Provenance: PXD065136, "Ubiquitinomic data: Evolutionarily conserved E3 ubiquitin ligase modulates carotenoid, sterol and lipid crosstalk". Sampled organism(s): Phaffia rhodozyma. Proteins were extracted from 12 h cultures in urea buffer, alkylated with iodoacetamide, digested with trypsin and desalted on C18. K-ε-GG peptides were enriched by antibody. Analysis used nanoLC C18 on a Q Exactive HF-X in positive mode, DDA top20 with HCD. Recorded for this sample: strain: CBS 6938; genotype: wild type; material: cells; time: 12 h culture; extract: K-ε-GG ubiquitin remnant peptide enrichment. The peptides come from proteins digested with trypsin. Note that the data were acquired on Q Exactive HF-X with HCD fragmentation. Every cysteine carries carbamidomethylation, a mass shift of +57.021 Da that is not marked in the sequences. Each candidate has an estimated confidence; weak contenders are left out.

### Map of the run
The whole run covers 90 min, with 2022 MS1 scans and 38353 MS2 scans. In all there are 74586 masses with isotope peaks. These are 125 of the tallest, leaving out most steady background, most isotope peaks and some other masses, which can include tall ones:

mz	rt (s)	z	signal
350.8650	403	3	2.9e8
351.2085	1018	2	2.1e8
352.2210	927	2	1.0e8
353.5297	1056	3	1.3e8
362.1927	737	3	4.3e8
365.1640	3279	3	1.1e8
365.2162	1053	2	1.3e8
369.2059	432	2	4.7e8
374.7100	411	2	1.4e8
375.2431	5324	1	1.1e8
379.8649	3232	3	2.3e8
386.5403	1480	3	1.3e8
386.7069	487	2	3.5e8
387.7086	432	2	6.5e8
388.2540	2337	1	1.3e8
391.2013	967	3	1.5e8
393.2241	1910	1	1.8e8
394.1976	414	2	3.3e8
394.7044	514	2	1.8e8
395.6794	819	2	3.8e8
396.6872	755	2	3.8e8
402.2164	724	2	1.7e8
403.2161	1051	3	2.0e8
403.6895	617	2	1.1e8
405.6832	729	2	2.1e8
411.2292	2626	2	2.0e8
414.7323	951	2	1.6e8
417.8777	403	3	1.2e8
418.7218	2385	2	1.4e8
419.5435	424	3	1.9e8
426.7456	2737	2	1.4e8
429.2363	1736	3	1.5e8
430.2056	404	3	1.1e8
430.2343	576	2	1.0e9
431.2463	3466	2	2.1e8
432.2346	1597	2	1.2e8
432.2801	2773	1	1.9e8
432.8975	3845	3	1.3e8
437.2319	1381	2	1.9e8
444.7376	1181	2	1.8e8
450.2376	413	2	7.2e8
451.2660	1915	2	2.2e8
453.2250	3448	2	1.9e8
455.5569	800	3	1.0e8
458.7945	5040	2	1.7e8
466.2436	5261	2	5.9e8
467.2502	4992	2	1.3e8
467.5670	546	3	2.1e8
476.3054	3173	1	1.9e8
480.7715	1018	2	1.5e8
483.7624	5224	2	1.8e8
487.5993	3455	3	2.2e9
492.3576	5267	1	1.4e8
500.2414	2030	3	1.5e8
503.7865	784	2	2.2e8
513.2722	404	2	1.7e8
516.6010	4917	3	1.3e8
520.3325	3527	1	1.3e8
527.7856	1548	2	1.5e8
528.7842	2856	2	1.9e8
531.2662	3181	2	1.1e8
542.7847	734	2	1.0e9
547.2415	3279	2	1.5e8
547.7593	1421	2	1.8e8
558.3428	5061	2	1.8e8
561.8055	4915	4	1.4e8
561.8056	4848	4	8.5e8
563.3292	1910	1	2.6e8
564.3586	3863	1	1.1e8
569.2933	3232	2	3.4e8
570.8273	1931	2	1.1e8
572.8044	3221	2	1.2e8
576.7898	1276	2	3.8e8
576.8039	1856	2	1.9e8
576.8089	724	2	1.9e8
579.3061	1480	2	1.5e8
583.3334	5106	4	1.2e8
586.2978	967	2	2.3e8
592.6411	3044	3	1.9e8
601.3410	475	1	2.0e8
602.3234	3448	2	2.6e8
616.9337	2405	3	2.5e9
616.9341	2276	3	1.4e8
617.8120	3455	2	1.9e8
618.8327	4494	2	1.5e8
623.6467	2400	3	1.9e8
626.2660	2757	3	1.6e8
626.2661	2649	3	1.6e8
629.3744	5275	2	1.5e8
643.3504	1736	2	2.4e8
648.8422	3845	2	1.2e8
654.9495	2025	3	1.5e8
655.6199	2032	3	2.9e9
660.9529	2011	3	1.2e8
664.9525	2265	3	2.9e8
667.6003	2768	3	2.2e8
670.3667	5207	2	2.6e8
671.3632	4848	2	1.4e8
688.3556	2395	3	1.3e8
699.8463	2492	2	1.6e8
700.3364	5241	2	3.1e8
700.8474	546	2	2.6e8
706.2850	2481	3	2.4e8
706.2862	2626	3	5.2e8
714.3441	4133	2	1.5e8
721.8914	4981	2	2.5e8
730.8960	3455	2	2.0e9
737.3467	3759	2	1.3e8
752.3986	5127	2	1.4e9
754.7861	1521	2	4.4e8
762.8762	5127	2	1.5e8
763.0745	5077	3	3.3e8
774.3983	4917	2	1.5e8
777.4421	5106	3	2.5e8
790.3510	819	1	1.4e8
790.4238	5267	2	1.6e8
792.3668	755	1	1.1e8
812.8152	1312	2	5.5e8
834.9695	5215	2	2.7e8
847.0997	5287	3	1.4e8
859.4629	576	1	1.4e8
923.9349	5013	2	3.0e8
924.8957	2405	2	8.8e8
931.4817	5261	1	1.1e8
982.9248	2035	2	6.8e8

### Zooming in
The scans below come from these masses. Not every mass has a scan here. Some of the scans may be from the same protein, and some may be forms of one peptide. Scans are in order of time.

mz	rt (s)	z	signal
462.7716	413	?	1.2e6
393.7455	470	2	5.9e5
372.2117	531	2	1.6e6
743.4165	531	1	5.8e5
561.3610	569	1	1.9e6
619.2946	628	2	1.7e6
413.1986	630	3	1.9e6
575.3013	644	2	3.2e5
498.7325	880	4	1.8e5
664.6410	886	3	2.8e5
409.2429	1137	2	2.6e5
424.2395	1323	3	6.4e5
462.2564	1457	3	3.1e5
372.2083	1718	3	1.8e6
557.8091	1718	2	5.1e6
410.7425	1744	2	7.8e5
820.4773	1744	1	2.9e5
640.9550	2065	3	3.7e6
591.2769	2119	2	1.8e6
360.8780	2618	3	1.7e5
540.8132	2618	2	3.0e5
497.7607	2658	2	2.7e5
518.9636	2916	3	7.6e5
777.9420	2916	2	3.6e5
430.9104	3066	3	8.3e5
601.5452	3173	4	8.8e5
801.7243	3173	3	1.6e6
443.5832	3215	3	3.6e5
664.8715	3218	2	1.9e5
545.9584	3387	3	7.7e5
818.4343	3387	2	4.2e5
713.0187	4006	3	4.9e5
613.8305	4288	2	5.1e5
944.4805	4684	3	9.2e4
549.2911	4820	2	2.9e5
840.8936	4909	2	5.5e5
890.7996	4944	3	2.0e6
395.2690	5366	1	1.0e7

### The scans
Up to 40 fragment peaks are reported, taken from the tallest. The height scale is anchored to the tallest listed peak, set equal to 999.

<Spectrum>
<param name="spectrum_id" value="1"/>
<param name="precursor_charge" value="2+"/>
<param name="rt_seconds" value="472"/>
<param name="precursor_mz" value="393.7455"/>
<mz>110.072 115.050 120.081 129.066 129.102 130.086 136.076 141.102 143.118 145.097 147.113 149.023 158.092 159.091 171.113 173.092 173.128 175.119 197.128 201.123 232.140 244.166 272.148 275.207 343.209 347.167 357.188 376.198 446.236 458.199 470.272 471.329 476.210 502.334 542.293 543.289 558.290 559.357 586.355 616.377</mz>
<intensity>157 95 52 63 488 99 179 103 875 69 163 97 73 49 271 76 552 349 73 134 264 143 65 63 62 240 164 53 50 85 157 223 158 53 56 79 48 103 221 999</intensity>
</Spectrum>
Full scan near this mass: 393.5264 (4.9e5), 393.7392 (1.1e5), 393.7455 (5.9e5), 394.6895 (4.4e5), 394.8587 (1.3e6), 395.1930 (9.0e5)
Fragment ions: 147.113 [y1 +K] | 502.334 [y3 +K(gg)L] | 559.357 [y4 +G] | 616.377 [y5 +G] | 171.113 [b2 +AV] | 129.102 [y1-H2O] | 130.086 [y1-NH3] | 143.118 [a2] | 357.188 [internal GGK(gg)] | 470.272 [internal GGK(gg)L]
Candidate sequences:
* AVGGK(gg)LK [fairly high, 95%]
Source protein: cAMP-dependent protein kinase regulatory subunit (A0A0F7STA5, Phaffia rhodozyma)

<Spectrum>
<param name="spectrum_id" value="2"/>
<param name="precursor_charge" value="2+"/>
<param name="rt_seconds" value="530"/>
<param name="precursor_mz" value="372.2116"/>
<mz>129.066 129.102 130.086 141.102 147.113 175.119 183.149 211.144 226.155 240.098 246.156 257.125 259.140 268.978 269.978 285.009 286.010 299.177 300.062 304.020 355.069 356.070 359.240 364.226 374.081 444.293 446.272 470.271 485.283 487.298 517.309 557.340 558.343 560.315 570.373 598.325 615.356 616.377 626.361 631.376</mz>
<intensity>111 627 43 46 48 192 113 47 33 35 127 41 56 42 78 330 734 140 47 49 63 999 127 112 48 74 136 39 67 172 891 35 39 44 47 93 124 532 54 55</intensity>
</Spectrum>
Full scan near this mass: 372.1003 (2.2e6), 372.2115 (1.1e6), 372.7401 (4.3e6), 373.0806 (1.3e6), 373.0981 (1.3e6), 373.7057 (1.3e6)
Fragment ions: 175.119 [y1 +R] | 246.156 [y2 +A] | 359.240 [y3 +I] | 487.298 [y4 +Q] | 615.356 [y5 +Q] | 129.066 [b2 +GA] | 257.125 [b3 +Q] | 470.271 [y4-NH3] | 598.325 [y5-NH3] | 240.098 [b3-NH3]
Candidate sequences:
* GAQQIAR [fairly high, 85%]
Source protein: cAMP-dependent protein kinase regulatory subunit (A0A0F7STA5, Phaffia rhodozyma)

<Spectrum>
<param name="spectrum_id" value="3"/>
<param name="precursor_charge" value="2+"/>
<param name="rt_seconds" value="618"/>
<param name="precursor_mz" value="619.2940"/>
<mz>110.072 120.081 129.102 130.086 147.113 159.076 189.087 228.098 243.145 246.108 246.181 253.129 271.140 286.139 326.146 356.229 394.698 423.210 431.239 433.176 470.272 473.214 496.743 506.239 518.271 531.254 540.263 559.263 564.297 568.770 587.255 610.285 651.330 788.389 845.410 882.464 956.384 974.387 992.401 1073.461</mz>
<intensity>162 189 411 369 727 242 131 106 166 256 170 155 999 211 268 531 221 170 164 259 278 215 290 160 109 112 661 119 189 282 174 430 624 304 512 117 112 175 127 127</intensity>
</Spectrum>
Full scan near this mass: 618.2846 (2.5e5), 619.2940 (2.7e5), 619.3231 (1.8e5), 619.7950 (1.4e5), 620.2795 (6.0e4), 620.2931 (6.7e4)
Fragment ions: 147.113 [y1 +K] | 246.181 [y2 +V] | 564.297 [y6] | 651.330 [y7 +S] | 788.389 [y8 +H] | 394.698 [y8²⁺] | 845.410 [y9 +G] | 423.210 [y9²⁺] | 496.743 [y10²⁺ +F] | 540.263 [y11²⁺ +S] | 568.770 [y12²⁺ +G] | 159.076 [b2 +TG] | 246.108 [b3 +S] | 587.255 [b6 +FGH] | 992.401 [b11] | 129.102 [y1-H2O] | 130.086 [y1-NH3] | 531.254 [y11-H2O²⁺] | 228.098 [b3-H2O] | 974.387 [b11-H2O] | 1073.461 [b12-H2O] | 559.263 [a6] | 610.285 [precursor-H2O²⁺] | 110.072 [imm(H)] | 120.081 [imm(F)]
Candidate sequences:
* TGSFGHSSGSSVK [high, 99%]
Source protein: Nuclear pore complex protein Nup153 (A0A0F7STS7, Phaffia rhodozyma)

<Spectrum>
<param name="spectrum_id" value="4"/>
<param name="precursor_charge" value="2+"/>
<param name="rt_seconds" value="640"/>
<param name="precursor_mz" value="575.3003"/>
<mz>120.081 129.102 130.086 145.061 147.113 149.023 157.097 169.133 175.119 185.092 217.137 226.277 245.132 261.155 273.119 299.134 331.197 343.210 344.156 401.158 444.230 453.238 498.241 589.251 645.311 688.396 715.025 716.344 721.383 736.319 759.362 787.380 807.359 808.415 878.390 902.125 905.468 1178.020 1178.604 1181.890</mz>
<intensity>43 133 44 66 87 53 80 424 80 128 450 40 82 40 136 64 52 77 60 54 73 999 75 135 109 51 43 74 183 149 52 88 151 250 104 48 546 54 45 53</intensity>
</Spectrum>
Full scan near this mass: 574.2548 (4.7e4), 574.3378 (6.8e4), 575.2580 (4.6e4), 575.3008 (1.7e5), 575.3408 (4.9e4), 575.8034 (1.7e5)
Fragment ions: 147.113 [y1 +K] | 721.383 [y6] | 808.415 [y7 +S] | 905.468 [y8 +P] | 453.238 [y8²⁺] | 245.132 [b2 +LM] | 129.102 [y1-H2O] | 130.086 [y1-NH3] | 444.230 [y8-H2O²⁺] | 498.241 [b5-H2O] | 217.137 [a2] | 157.097 [internal PS-CO] | 185.092 [internal PS]
Candidate sequences:
* LMPSSSK(gg)SAK [medium, 80%]
Source protein: cAMP-dependent protein kinase regulatory subunit (A0A0F7STA5, Phaffia rhodozyma), if the peptide is right

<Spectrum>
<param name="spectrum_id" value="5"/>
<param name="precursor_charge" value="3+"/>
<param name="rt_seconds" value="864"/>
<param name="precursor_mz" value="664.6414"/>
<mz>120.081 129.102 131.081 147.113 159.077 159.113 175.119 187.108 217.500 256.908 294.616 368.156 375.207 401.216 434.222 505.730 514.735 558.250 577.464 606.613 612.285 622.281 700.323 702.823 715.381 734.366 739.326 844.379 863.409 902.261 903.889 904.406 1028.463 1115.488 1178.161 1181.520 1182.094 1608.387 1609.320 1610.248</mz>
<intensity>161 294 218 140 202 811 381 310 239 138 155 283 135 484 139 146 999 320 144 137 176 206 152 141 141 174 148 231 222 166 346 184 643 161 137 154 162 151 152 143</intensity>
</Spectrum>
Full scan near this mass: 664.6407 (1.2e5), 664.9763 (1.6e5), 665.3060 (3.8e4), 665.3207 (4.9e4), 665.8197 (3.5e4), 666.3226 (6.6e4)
Fragment ions: 147.113 [y1 +K] | 434.222 [y4 +ASE] | 700.323 [y6 +HE] | 844.379 [y8 +GS] | 1028.463 [y10 +PS] | 514.735 [y10²⁺] | 1115.488 [y11 +S] | 558.250 [y11²⁺] | 622.281 [y13²⁺ +GA] | 739.326 [y15²⁺ +SF] | 159.077 [b2 +SA] | 401.216 [b3 +K(gg)] | 129.102 [y1-H2O] | 505.730 [y10-H2O²⁺] | 131.081 [a2] | 120.081 [imm(F)]
Candidate sequences:
* SAK(gg)NSFGASPSGSHEASEK [high, 99%]
Source protein: cAMP-dependent protein kinase regulatory subunit (A0A0F7STA5, Phaffia rhodozyma)

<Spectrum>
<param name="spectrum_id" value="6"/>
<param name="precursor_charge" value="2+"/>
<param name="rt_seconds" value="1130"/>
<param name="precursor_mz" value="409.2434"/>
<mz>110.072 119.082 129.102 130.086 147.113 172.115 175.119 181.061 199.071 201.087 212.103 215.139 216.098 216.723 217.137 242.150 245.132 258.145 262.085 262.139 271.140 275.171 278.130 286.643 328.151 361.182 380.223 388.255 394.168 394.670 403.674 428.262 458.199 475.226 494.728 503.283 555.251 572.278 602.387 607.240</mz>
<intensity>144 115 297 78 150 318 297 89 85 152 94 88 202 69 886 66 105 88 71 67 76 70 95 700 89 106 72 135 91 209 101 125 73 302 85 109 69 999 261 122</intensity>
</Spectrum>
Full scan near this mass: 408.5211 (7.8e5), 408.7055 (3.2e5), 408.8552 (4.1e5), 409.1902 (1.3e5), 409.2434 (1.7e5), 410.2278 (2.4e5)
Fragment ions: 147.113 [y1 +K] | 275.171 [y2 +Q] | 388.255 [y3 +L] | 602.387 [y5 +TI] | 216.098 [b2 +SQ] | 129.102 [y1-H2O] | 130.086 [y1-NH3] | 258.145 [y2-NH3] | 199.071 [b2-NH3]
Candidate sequences:
* SQTILQK [fairly high, 90%]
Source protein: Nuclear pore complex protein Nup153 (A0A0F7STS7, Phaffia rhodozyma)

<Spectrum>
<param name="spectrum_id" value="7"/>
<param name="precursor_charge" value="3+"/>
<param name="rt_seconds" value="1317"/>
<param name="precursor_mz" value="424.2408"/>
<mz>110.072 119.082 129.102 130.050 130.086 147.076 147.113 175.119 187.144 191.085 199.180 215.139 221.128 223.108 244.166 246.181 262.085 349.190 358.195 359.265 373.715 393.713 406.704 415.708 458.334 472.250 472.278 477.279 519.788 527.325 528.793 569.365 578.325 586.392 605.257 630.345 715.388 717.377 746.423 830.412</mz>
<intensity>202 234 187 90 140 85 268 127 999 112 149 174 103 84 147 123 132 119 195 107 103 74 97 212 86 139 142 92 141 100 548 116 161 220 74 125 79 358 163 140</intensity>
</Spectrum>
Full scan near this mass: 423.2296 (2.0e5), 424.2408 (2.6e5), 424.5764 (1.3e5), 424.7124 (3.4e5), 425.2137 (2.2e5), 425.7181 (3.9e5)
Fragment ions: 175.119 [y1 +R] | 477.279 [y4 +SSK] | 578.325 [y5 +T] | 715.388 [y6 +H] | 358.195 [y6²⁺] | 830.412 [y7 +D] | 415.708 [y7²⁺] | 472.250 [y8²⁺ +L] | 528.793 [y9²⁺ +L] | 215.139 [b2 +TI] | 349.190 [y6-H2O²⁺] | 406.704 [y7-H2O²⁺] | 519.788 [y9-H2O²⁺] | 187.144 [a2] | 110.072 [imm(H)]
Candidate sequences:
* TILLDHTSSKR [high, 99%]
Source protein: cAMP-dependent protein kinase regulatory subunit (A0A0F7STA5, Phaffia rhodozyma)

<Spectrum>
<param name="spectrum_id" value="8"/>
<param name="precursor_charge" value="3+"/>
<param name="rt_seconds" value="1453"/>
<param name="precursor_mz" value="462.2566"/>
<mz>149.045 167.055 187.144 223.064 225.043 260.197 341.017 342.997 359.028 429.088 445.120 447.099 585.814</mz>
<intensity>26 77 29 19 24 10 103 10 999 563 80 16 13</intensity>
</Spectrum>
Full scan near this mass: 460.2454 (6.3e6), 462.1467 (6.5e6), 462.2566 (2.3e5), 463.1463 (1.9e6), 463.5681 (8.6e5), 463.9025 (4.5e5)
Fragment ions: 585.814 [y9²⁺] | 187.144 [a2]
Candidate sequences:
* TILLDHTSSK(gg)R [low, 60%]
Source protein: cAMP-dependent protein kinase regulatory subunit (A0A0F7STA5, Phaffia rhodozyma), if the peptide is right

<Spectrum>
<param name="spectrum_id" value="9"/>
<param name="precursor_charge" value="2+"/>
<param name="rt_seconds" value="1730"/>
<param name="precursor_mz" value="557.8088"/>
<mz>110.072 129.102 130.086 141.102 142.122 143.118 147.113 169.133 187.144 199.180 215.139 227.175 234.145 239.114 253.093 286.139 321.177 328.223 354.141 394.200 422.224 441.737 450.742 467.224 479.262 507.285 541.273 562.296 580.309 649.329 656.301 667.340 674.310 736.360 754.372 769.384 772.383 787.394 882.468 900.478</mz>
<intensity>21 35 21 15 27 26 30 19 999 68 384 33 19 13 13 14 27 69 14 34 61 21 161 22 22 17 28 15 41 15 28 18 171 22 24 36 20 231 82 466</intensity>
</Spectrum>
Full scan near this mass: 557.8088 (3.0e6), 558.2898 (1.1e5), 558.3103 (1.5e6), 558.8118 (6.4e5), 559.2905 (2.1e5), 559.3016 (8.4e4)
Relative to scan 7, the neutral mass is about 156.10 Da lighter. Recurring here: that scan's b2. Shifted by that mass, divided by the ion's charge: that scan's y4 to 321.177 (y3 here), y5 to 422.224 (y4 here), y7 to 674.310 (y6 here), y8²⁺ to 394.200 (y7²⁺ here), y9²⁺ to 450.742 (y8²⁺ here).
Fragment ions: 147.113 [y1 +K] | 234.145 [y2 +S] | 321.177 [y3 +S] | 422.224 [y4 +T] | 674.310 [y6 +DH] | 787.394 [y7 +L] | 394.200 [y7²⁺] | 900.478 [y8 +L] | 450.742 [y8²⁺] | 507.285 [y9²⁺ +I] | 215.139 [b2 +TI] | 328.223 [b3 +L] | 129.102 [y1-H2O] | 130.086 [y1-NH3] | 541.273 [y5-H2O] | 656.301 [y6-H2O] | 769.384 [y7-H2O] | 882.468 [y8-H2O] | 441.737 [y8-H2O²⁺] | 187.144 [a2] | 199.180 [internal IL-CO] | 227.175 [internal IL] | 239.114 [internal HT] | 253.093 [internal DH] | 354.141 [internal DHT] | 467.224 [internal LDHT] | 479.262 [internal LLDH] | 110.072 [imm(H)]
Candidate sequences:
* TILLDHTSSK [high, 99%]
Source protein: cAMP-dependent protein kinase regulatory subunit (A0A0F7STA5, Phaffia rhodozyma)

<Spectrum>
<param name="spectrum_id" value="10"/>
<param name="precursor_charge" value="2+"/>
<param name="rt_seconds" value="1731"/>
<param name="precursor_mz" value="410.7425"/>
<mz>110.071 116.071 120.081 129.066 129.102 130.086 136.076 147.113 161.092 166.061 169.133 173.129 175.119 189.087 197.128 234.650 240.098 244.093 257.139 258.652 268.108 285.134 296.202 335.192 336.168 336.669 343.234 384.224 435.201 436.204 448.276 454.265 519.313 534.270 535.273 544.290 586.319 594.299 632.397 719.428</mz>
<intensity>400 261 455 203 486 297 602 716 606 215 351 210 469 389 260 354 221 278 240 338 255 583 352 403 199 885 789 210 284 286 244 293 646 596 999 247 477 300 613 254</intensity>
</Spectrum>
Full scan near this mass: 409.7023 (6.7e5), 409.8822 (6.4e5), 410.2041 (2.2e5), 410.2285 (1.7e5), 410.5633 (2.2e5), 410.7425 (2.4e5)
Fragment ions: 147.113 [y1 +K] | 335.192 [y3 +ST] | 448.276 [y4 +L] | 519.313 [y5 +A] | 632.397 [y6 +L] | 719.428 [y7 +S] | 189.087 [b2 +TS] | 129.102 [y1-H2O] | 130.086 [y1-NH3] | 161.092 [a2]
Candidate sequences:
* TSLALSTK [high, 99%]
Source protein: Nuclear pore complex protein Nup153 (A0A0F7STS7, Phaffia rhodozyma)

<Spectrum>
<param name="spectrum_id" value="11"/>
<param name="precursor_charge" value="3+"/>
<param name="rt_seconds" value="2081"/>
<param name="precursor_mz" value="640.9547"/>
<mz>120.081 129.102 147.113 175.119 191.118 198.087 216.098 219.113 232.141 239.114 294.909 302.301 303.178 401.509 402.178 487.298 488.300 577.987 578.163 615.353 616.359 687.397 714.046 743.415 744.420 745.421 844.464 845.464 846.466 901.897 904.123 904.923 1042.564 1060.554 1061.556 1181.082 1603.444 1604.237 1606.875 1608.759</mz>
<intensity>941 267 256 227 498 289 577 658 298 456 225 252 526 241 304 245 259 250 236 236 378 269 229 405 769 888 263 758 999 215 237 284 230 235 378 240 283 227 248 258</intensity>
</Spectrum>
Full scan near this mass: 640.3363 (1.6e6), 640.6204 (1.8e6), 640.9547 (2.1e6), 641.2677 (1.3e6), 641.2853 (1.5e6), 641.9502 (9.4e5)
Fragment ions: none
Candidate sequences: none found

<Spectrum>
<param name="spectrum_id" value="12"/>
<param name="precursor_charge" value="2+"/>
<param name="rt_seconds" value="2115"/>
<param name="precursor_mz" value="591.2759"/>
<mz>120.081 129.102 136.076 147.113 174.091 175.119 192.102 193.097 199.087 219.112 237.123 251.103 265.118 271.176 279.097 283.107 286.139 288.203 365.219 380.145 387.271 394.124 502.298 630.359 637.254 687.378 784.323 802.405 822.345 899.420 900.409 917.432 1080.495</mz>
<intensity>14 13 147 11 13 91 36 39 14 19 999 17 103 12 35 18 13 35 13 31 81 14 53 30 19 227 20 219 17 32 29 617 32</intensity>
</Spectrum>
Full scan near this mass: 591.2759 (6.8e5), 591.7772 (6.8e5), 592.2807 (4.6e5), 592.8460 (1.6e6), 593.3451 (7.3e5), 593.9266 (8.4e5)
Fragment ions: 175.119 [y1 +R] | 288.203 [y2 +I] | 387.271 [y3 +V] | 502.298 [y4 +D] | 630.359 [y5 +Q] | 687.378 [y6 +G] | 802.405 [y7 +D] | 917.432 [y8 +D] | 1080.495 [y9 +Y] | 265.118 [b2 +TY] | 380.145 [b3 +D] | 271.176 [y2-NH3] | 899.420 [y8-H2O] | 900.409 [y8-NH3] | 237.123 [a2] | 251.103 [internal YD-CO] | 279.097 [internal YD] | 394.124 [internal YDD] | 136.076 [imm(Y)]
Candidate sequences:
* TYDDGQDVIR [high, 99%]
Source protein: cAMP-dependent protein kinase regulatory subunit (A0A0F7STA5, Phaffia rhodozyma)

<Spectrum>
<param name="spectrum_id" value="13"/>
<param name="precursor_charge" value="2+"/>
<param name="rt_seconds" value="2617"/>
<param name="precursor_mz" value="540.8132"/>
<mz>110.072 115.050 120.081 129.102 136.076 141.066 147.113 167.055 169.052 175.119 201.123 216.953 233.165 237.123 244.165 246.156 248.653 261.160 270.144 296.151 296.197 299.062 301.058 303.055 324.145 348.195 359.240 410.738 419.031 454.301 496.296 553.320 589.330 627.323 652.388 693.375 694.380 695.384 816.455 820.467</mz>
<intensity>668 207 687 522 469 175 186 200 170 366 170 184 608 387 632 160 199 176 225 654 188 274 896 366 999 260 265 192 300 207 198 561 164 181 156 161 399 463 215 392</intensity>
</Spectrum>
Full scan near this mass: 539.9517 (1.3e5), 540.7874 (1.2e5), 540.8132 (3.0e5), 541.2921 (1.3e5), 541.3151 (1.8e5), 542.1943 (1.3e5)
Fragment ions: 147.113 [y1 +K] | 244.165 [y2 +P] | 454.301 [y4 +PL] | 820.467 [y8] | 410.738 [y8²⁺] | 261.160 [b2 +FL] | 348.195 [b3 +S] | 627.323 [b6 +AHA] | 129.102 [y1-H2O] | 233.165 [a2] | 110.072 [imm(H)] | 120.081 [imm(F)]
Candidate sequences:
* FLSAHAPLPK [high, 99%]
Source protein: Nuclear pore complex protein Nup153 (A0A0F7STS7, Phaffia rhodozyma)

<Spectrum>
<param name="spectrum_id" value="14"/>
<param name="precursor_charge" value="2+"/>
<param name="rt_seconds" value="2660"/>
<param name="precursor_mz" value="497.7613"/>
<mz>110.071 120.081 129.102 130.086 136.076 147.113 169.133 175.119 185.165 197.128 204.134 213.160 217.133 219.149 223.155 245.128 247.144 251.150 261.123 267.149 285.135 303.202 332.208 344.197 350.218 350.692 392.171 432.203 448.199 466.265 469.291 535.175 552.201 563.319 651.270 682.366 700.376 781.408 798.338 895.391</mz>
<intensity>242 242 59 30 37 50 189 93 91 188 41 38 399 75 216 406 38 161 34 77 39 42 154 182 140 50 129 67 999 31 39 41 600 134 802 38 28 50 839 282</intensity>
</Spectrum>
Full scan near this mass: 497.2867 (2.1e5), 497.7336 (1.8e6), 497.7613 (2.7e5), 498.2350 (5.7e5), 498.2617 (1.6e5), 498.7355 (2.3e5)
Fragment ions: 147.113 [y1 +K] | 204.134 [y2 +G] | 303.202 [y3 +V] | 466.265 [y4 +Y] | 563.319 [y5 +P] | 700.376 [y6 +H] | 350.692 [y6²⁺] | 432.203 [b3 +FFH] | 129.102 [y1-H2O] | 130.086 [y1-NH3] | 267.149 [a2] | 110.071 [imm(H)] | 120.081 [imm(F)] | 136.076 [imm(Y)]
Candidate sequences:
* FFHPYVGK [fairly high, 90%]
Source protein: Predicted Zn-dependent hydrolase (Beta-lactamase superfamily) (A0A0F7SME0, Phaffia rhodozyma)
Likely co-fragmented peptide: VPFVCGCR, 2+, precursor 497.73. Ions: 175.119 [y1] | 197.128 [b2] | 344.197 [b3] | 392.171 [y3] | 552.201 [y4] | 651.270 [y5] | 798.338 [y6] | 895.391 [y7]

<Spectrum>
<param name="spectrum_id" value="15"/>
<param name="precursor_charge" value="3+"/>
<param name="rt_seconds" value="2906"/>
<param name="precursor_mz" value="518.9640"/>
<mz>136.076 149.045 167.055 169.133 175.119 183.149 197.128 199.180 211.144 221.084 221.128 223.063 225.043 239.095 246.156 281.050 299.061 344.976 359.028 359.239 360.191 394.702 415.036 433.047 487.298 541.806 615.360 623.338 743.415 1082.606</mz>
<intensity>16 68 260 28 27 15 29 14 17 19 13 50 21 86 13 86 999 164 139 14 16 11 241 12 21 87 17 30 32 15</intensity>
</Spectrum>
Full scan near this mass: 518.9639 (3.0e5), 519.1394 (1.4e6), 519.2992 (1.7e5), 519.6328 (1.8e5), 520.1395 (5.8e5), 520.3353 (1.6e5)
Against scan 2, this peptide measures about 811.46 Da heavier. Shared peaks include that scan's y1, y2, y3, y4 and y5.
Fragment ions: 175.119 [y1 +R] | 246.156 [y2 +A] | 359.239 [y3 +I] | 487.298 [y4 +Q] | 615.360 [y5 +Q] | 743.415 [y7 +GA] | 1082.606 [y9 +PK(gg)] | 541.806 [y9²⁺] | 623.338 [y10²⁺ +Y] | 211.144 [b2 +LP] | 183.149 [a2] | 136.076 [imm(Y)]
Candidate sequences:
* LPVYPK(gg)GAQQIAR [fairly high, 90%]
Source protein: cAMP-dependent protein kinase regulatory subunit (A0A0F7STA5, Phaffia rhodozyma)

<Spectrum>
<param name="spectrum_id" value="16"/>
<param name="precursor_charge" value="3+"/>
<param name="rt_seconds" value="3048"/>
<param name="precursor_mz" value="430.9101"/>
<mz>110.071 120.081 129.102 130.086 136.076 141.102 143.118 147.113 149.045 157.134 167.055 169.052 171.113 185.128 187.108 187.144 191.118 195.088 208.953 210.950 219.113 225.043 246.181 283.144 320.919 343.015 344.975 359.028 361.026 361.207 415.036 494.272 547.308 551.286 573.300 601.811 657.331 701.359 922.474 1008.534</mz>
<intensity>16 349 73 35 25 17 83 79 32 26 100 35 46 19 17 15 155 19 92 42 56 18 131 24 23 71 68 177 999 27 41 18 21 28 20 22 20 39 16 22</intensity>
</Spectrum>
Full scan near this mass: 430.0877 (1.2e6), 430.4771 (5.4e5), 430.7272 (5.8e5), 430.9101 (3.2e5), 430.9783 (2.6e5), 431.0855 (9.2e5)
Fragment ions: 494.272 [y4] | 922.474 [y7 +GEK(gg)] | 185.128 [b2 +LA] | 157.134 [a2] | 120.081 [imm(F)]
Candidate sequences:
* LAALGEK(gg)AFTR [fairly high, 90%]
Source protein: cAMP-dependent protein kinase regulatory subunit (A0A0F7STA5, Phaffia rhodozyma)

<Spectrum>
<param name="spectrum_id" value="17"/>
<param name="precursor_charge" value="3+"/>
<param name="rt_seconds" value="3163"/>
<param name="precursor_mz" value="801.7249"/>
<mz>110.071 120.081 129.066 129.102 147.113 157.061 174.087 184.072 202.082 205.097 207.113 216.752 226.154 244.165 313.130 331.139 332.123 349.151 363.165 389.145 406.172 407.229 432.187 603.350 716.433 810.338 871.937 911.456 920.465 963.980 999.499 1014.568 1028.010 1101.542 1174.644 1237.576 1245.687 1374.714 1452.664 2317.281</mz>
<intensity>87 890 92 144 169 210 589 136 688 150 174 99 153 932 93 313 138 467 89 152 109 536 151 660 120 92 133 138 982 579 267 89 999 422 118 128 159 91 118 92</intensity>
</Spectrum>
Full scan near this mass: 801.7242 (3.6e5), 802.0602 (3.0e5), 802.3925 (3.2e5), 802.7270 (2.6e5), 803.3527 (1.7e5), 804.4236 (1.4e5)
Fragment ions: 147.113 [y1 +K] | 244.165 [y2 +P] | 407.229 [y3 +Y] | 603.350 [y5 +PV] | 716.433 [y6 +L] | 1174.644 [y9 +SEK(gg)] | 1245.687 [y10 +A] | 1374.714 [y11 +E] | 871.937 [y15²⁺] | 920.465 [y16²⁺ +P] | 963.980 [y17²⁺ +S] | 999.499 [y18²⁺ +A] | 1028.010 [y19²⁺ +G] | 1101.542 [y20²⁺ +F] | 202.082 [b2 +NS] | 349.151 [b3 +F] | 406.172 [b4 +G] | 129.102 [y1-H2O] | 226.154 [y2-H2O] | 911.456 [y16-H2O²⁺] | 184.072 [b2-H2O] | 331.139 [b3-H2O] | 332.123 [b3-NH3] | 389.145 [b4-NH3] | 174.087 [a2] | 129.066 [internal GA] | 205.097 [internal FG] | 363.165 [internal SFGA] | 110.071 [imm(H)] | 120.081 [imm(F)]
Candidate sequences:
* NSFGASPSGSHEASEK(gg)LPVYPK [high, 99%]
Source protein: cAMP-dependent protein kinase regulatory subunit (A0A0F7STA5, Phaffia rhodozyma)

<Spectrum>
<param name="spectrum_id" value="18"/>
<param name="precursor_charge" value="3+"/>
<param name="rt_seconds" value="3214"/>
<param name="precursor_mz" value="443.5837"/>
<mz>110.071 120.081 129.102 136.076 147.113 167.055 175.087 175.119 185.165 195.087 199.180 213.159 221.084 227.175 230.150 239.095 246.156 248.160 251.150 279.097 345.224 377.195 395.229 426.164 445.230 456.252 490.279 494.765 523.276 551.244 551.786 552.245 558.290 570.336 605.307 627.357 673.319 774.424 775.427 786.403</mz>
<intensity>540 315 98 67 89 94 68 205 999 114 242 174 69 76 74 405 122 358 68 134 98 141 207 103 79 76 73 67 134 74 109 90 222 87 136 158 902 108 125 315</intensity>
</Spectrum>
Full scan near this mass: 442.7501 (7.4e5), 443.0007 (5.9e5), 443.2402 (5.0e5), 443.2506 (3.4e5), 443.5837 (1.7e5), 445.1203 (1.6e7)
Fragment ions: 175.119 [y1 +R] | 246.156 [y2 +A] | 377.195 [y3 +M] | 490.279 [y4 +I] | 605.307 [y5 +D] | 523.276 [y8²⁺ +PTK(gg)] | 551.786 [y9²⁺ +G] | 227.175 [b2 +LL] | 199.180 [a2]
Candidate sequences:
* LLGPTK(gg)DIMAR [high, 99%]
Source protein: cAMP-dependent protein kinase regulatory subunit (A0A0F7STA5, Phaffia rhodozyma)
Likely co-fragmented peptide: VIDYFTK, 2+, precursor 443.24. Ions: 147.113 [y1] | 213.159 [b2] | 248.160 [y2] | 395.229 [y3] | 558.290 [y4] | 673.319 [y5] | 786.403 [y6]

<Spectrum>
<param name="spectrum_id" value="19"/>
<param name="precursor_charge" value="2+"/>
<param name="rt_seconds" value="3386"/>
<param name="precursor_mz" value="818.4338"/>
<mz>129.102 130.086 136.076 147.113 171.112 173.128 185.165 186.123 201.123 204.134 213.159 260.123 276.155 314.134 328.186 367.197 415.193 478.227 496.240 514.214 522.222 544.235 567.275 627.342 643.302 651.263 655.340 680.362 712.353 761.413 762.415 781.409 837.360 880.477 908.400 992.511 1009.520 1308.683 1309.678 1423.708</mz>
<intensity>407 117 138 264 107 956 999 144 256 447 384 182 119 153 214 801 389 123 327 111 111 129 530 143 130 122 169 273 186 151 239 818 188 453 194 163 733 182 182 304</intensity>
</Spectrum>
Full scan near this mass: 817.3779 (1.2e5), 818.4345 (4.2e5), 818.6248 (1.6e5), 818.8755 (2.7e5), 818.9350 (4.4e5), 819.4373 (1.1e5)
Fragment ions: 147.113 [y1 +K] | 204.134 [y2 +G] | 367.197 [y3 +Y] | 496.240 [y4 +E] | 567.275 [y5 +A] | 680.362 [y6 +L] | 781.409 [y7 +T] | 880.477 [y8 +V] | 1009.520 [y9 +E] | 1308.683 [y11 +GK(gg)] | 1423.708 [y12 +D] | 712.353 [y12²⁺] | 213.159 [b2 +LV] | 328.186 [b3 +D] | 627.342 [b5 +GK(gg)] | 129.102 [y1-H2O] | 130.086 [y1-NH3] | 186.123 [y2-H2O] | 478.227 [y4-H2O] | 185.165 [a2] | 415.193 [internal DGK(gg)] | 544.235 [internal DGK(gg)E] | 136.076 [imm(Y)] | 1309.678 [y11+i]
Candidate sequences:
* LVDGK(gg)EVTLAEYGK [high, 99%]
Source protein: cAMP-dependent protein kinase regulatory subunit (A0A0F7STA5, Phaffia rhodozyma)
Likely co-fragmented peptide: TVPTDAELSASKEDKDEETSASAASVEMDEK, 4+, precursor 818.37. Ions: 201.123 [b2] | 276.155 [y2] | 522.222 [y4] | 651.263 [y5] | 837.360 [y7] | 908.400 [y8]

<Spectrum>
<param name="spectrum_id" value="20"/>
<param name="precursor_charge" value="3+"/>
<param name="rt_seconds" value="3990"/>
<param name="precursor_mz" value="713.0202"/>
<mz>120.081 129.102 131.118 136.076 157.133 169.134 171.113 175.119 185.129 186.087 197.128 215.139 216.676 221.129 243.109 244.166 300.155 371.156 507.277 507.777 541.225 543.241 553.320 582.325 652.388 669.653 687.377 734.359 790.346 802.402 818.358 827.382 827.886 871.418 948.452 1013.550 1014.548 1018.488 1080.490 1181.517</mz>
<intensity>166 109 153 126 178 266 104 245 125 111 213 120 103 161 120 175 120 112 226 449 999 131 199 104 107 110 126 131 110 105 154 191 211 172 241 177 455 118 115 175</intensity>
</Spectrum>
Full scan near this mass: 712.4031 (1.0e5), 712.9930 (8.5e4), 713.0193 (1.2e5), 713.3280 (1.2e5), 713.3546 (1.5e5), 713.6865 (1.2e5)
Compared with scan 12, this peptide measures about 955.50 Da heavier. Recurring here: that scan's y1, y6, y7 and y9.
Fragment ions: 175.119 [y1 +R] | 687.377 [y6] | 802.402 [y7 +D] | 1080.490 [y9 +YD] | 827.382 [y13²⁺] | 185.129 [b2 +IA] | 300.155 [b3 +D] | 157.133 [a2] | 136.076 [imm(Y)] | 827.886 [y13²⁺+i]
Candidate sequences:
* IADALETK(gg)TYDDGQDVIR [fairly high, 90%]
Source protein: cAMP-dependent protein kinase regulatory subunit (A0A0F7STA5, Phaffia rhodozyma)

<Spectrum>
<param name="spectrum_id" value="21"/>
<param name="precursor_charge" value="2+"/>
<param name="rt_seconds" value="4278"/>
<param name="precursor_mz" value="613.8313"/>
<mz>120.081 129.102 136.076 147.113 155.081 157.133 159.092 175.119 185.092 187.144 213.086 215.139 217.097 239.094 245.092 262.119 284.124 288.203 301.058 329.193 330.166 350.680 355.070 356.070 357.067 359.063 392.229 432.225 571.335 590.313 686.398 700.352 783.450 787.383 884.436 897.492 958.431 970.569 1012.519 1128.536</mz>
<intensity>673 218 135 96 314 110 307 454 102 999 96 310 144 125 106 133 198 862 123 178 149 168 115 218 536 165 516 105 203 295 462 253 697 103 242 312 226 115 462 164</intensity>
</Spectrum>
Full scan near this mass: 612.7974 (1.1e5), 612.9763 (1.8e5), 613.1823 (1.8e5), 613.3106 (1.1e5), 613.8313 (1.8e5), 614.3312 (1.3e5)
Fragment ions: 175.119 [y1 +R] | 329.193 [y3 +GP] | 686.398 [y6 +PFL] | 783.450 [y7 +P] | 392.229 [y7²⁺] | 897.492 [y8 +N] | 1012.519 [y9 +D] | 215.139 [b2 +TL] | 330.166 [b3 +D] | 187.144 [a2] | 155.081 [internal GP] | 120.081 [imm(F)]
Candidate sequences:
* TLDNPPFLGPR [high, 99%]
Source protein: Predicted Zn-dependent hydrolase (Beta-lactamase superfamily) (A0A0F7SME0, Phaffia rhodozyma)

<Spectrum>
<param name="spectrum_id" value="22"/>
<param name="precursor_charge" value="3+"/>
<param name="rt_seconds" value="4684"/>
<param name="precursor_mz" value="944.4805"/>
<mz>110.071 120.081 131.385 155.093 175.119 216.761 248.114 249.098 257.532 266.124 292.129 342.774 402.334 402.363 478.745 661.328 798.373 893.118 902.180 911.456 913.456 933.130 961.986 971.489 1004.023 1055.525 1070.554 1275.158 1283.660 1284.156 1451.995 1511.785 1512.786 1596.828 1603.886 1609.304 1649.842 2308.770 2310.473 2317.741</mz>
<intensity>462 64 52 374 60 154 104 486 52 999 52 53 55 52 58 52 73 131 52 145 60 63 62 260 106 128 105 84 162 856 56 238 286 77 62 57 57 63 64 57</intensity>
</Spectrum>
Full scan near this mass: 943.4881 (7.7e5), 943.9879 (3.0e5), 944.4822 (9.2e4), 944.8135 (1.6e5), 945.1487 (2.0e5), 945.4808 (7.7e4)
Fragment ions: 175.119 [y1 +R] | 971.489 [y9] | 1070.554 [y10 +V] | 1511.785 [y15] | 1283.660 [y25²⁺] | 266.124 [b2 +HQ] | 1275.158 [y25-NH3²⁺] | 248.114 [b2-H2O] | 249.098 [b2-NH3] | 110.071 [imm(H)] | 120.081 [imm(F)] | 1512.786 [y15+i]
Candidate sequences:
* HQPFSAASPLFHPGSSIVPTQNGTPTR [low, 60%]
Source protein: Nuclear pore complex protein Nup153 (A0A0F7STS7, Phaffia rhodozyma), if the peptide is right

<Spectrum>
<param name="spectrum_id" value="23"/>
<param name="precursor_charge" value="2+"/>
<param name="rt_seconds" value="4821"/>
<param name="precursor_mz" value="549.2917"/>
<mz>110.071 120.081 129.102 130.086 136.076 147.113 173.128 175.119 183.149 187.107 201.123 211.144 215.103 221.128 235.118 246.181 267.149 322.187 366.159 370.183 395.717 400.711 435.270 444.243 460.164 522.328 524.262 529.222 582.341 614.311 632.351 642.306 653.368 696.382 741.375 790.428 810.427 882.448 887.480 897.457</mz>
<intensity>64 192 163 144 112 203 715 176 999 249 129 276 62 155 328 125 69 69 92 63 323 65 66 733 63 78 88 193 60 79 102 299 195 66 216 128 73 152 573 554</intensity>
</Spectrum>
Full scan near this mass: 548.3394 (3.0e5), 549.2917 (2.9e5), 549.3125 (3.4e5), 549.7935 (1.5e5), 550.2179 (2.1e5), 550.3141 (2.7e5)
Fragment ions: 175.119 [y1 +R] | 322.187 [y2 +F] | 435.270 [y3 +L] | 582.341 [y4 +F] | 696.382 [y5 +N] | 810.427 [y6 +N] | 897.457 [y7 +S] | 201.123 [b2 +SI] | 173.128 [a2] | 120.081 [imm(F)]
Candidate sequences:
* SISNNFLFR [high, 99%]
Source protein: cAMP-dependent protein kinase regulatory subunit (A0A0F7STA5, Phaffia rhodozyma)

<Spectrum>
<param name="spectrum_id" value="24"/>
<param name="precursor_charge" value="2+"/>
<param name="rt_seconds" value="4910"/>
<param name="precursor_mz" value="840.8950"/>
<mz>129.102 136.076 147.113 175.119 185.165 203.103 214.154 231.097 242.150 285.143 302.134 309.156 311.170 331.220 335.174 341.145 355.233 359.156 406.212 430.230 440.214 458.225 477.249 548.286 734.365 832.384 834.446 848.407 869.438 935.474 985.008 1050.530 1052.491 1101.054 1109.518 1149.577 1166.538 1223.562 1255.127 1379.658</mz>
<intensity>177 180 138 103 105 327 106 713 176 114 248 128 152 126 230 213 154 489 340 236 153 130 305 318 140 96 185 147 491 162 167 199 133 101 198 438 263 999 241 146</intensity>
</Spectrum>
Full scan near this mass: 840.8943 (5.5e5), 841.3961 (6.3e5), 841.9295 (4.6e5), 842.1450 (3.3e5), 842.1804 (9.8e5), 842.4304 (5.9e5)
Fragment ions: 147.113 [y1 +K] | 335.174 [y3 +GM] | 406.212 [y4 +A] | 477.249 [y5 +A] | 548.286 [y6 +A] | 734.365 [y7 +W] | 848.407 [y8 +N] | 1052.491 [y10 +GF] | 1109.518 [y11 +G] | 1166.538 [y12 +G] | 1223.562 [y13 +G] | 1379.658 [y15 +GV] | 231.097 [b2 +TE] | 302.134 [b3 +A] | 359.156 [b4 +G] | 458.225 [b5 +V] | 129.102 [y1-H2O] | 341.145 [b4-H2O] | 440.214 [b5-H2O] | 203.103 [a2] | 430.230 [a5] | 832.384 [precursor-NH3²⁺]
Candidate sequences:
* TEAGVGGGGFNWAAAGMK [high, 99%]
Source protein: Nuclear pore complex protein Nup153 (A0A0F7STS7, Phaffia rhodozyma)

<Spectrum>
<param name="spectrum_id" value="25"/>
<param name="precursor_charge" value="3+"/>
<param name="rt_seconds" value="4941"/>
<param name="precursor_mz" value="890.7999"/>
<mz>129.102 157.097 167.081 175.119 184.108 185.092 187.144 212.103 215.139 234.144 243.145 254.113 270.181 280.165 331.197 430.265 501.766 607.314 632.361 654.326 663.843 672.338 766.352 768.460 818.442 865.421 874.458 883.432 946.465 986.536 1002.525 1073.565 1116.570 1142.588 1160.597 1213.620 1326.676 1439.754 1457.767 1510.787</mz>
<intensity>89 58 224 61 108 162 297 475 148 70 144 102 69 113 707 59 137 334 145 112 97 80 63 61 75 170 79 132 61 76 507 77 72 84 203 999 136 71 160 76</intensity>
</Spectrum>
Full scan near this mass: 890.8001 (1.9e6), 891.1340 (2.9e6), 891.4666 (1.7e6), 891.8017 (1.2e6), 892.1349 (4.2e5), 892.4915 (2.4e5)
Fragment ions: 234.144 [y2 +SK] | 331.197 [y3 +P] | 430.265 [y4 +V] | 632.361 [y6 +TT] | 818.442 [y7 +W] | 1002.525 [y9 +PS] | 501.766 [y9²⁺] | 1116.570 [y10 +N] | 1213.620 [y11 +P] | 607.314 [y11²⁺] | 1510.787 [y14 +PSI] | 215.139 [b2 +TI] | 768.460 [b7] | 986.536 [b9 +SM] | 1073.565 [b10 +S] | 1160.597 [b11 +S] | 1457.767 [b14 +PSI] | 129.102 [y1-H2O] | 157.097 [y3-H2O²⁺] | 1142.588 [b11-H2O] | 1326.676 [b13-H2O] | 1439.754 [b14-H2O] | 874.458 [b17-H2O²⁺] | 187.144 [a2] | 167.081 [internal SP-H2O] | 184.108 [internal PN-CO] | 185.092 [internal SP] | 212.103 [internal PN] | 243.145 [internal NK] | 672.338 [internal PSWTTV]
Candidate sequences:
* TINKPLTSMSSPSIPNPSWTTVPSK [high, 99%]
Source protein: Nuclear pore complex protein Nup153 (A0A0F7STS7, Phaffia rhodozyma)

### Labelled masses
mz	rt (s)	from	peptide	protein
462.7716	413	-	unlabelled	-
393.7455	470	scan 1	AVGGK(gg)LK	cAMP-dependent protein kinase regulatory subunit (A0A0F7STA5)
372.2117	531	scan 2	GAQQIAR	cAMP-dependent protein kinase regulatory subunit (A0A0F7STA5)
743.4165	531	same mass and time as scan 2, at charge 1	GAQQIAR	cAMP-dependent protein kinase regulatory subunit (A0A0F7STA5)
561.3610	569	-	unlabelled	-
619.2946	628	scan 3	TGSFGHSSGSSVK	Nuclear pore complex protein Nup153 (A0A0F7STS7)
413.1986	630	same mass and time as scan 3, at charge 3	TGSFGHSSGSSVK	Nuclear pore complex protein Nup153 (A0A0F7STS7)
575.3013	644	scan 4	LMPSSSK(gg)SAK (uncertain)	cAMP-dependent protein kinase regulatory subunit (A0A0F7STA5), if the peptide is right
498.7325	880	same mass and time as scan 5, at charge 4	SAK(gg)NSFGASPSGSHEASEK	cAMP-dependent protein kinase regulatory subunit (A0A0F7STA5)
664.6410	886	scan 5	SAK(gg)NSFGASPSGSHEASEK	cAMP-dependent protein kinase regulatory subunit (A0A0F7STA5)
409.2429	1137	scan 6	SQTILQK	Nuclear pore complex protein Nup153 (A0A0F7STS7)
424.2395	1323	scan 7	TILLDHTSSKR	cAMP-dependent protein kinase regulatory subunit (A0A0F7STA5)
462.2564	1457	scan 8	TILLDHTSSK(gg)R (uncertain)	cAMP-dependent protein kinase regulatory subunit (A0A0F7STA5), if the peptide is right
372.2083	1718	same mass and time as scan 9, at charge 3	TILLDHTSSK	cAMP-dependent protein kinase regulatory subunit (A0A0F7STA5)
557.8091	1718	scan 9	TILLDHTSSK	cAMP-dependent protein kinase regulatory subunit (A0A0F7STA5)
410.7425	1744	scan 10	TSLALSTK	Nuclear pore complex protein Nup153 (A0A0F7STS7)
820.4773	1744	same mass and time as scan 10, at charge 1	TSLALSTK	Nuclear pore complex protein Nup153 (A0A0F7STS7)
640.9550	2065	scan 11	unlabelled	-
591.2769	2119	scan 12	TYDDGQDVIR	cAMP-dependent protein kinase regulatory subunit (A0A0F7STA5)
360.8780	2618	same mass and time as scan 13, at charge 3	FLSAHAPLPK	Nuclear pore complex protein Nup153 (A0A0F7STS7)
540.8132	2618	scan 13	FLSAHAPLPK	Nuclear pore complex protein Nup153 (A0A0F7STS7)
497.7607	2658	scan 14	FFHPYVGK	Predicted Zn-dependent hydrolase (Beta-lactamase superfamily) (A0A0F7SME0)
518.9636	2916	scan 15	LPVYPK(gg)GAQQIAR	cAMP-dependent protein kinase regulatory subunit (A0A0F7STA5)
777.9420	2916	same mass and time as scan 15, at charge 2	LPVYPK(gg)GAQQIAR	cAMP-dependent protein kinase regulatory subunit (A0A0F7STA5)
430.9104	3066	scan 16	LAALGEK(gg)AFTR	cAMP-dependent protein kinase regulatory subunit (A0A0F7STA5)
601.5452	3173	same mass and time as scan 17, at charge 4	NSFGASPSGSHEASEK(gg)LPVYPK	cAMP-dependent protein kinase regulatory subunit (A0A0F7STA5)
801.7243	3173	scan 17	NSFGASPSGSHEASEK(gg)LPVYPK	cAMP-dependent protein kinase regulatory subunit (A0A0F7STA5)
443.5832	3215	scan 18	LLGPTK(gg)DIMAR	cAMP-dependent protein kinase regulatory subunit (A0A0F7STA5)
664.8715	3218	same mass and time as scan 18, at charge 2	LLGPTK(gg)DIMAR	cAMP-dependent protein kinase regulatory subunit (A0A0F7STA5)
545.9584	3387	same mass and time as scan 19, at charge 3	LVDGK(gg)EVTLAEYGK	cAMP-dependent protein kinase regulatory subunit (A0A0F7STA5)
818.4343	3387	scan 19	LVDGK(gg)EVTLAEYGK	cAMP-dependent protein kinase regulatory subunit (A0A0F7STA5)
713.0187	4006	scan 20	IADALETK(gg)TYDDGQDVIR	cAMP-dependent protein kinase regulatory subunit (A0A0F7STA5)
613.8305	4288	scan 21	TLDNPPFLGPR	Predicted Zn-dependent hydrolase (Beta-lactamase superfamily) (A0A0F7SME0)
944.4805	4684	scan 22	HQPFSAASPLFHPGSSIVPTQNGTPTR (uncertain)	Nuclear pore complex protein Nup153 (A0A0F7STS7), if the peptide is right
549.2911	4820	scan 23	SISNNFLFR	cAMP-dependent protein kinase regulatory subunit (A0A0F7STA5)
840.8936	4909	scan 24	TEAGVGGGGFNWAAAGMK	Nuclear pore complex protein Nup153 (A0A0F7STS7)
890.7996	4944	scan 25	TINKPLTSMSSPSIPNPSWTTVPSK	Nuclear pore complex protein Nup153 (A0A0F7STS7)
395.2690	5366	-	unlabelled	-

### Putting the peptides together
- Scans 1, 2, 5, 7, 9, 12, 15, 16, 17, 18, 19, 20 and 23: 13 peptides of cAMP-dependent protein kinase regulatory subunit (A0A0F7STA5, Phaffia rhodozyma). These scans cover residues 184-215, 219-227, 330-340, 364-381, 402-415 and 436-464 of its 473 residues. Scans 4 and 8 may belong here too.
- Scans 3, 6, 10, 13, 24 and 25: 6 peptides of Nuclear pore complex protein Nup153 (A0A0F7STS7, Phaffia rhodozyma). These scans cover residues 114-123, 181-187, 448-455, 680-704, 780-792 and 952-969 of its 1068 residues. Scan 22 may belong here too.
- Scans 14 and 21: 2 peptides of Predicted Zn-dependent hydrolase (Beta-lactamase superfamily) (A0A0F7SME0, Phaffia rhodozyma). These scans cover residues 4-11 and 186-196 of its 486 residues.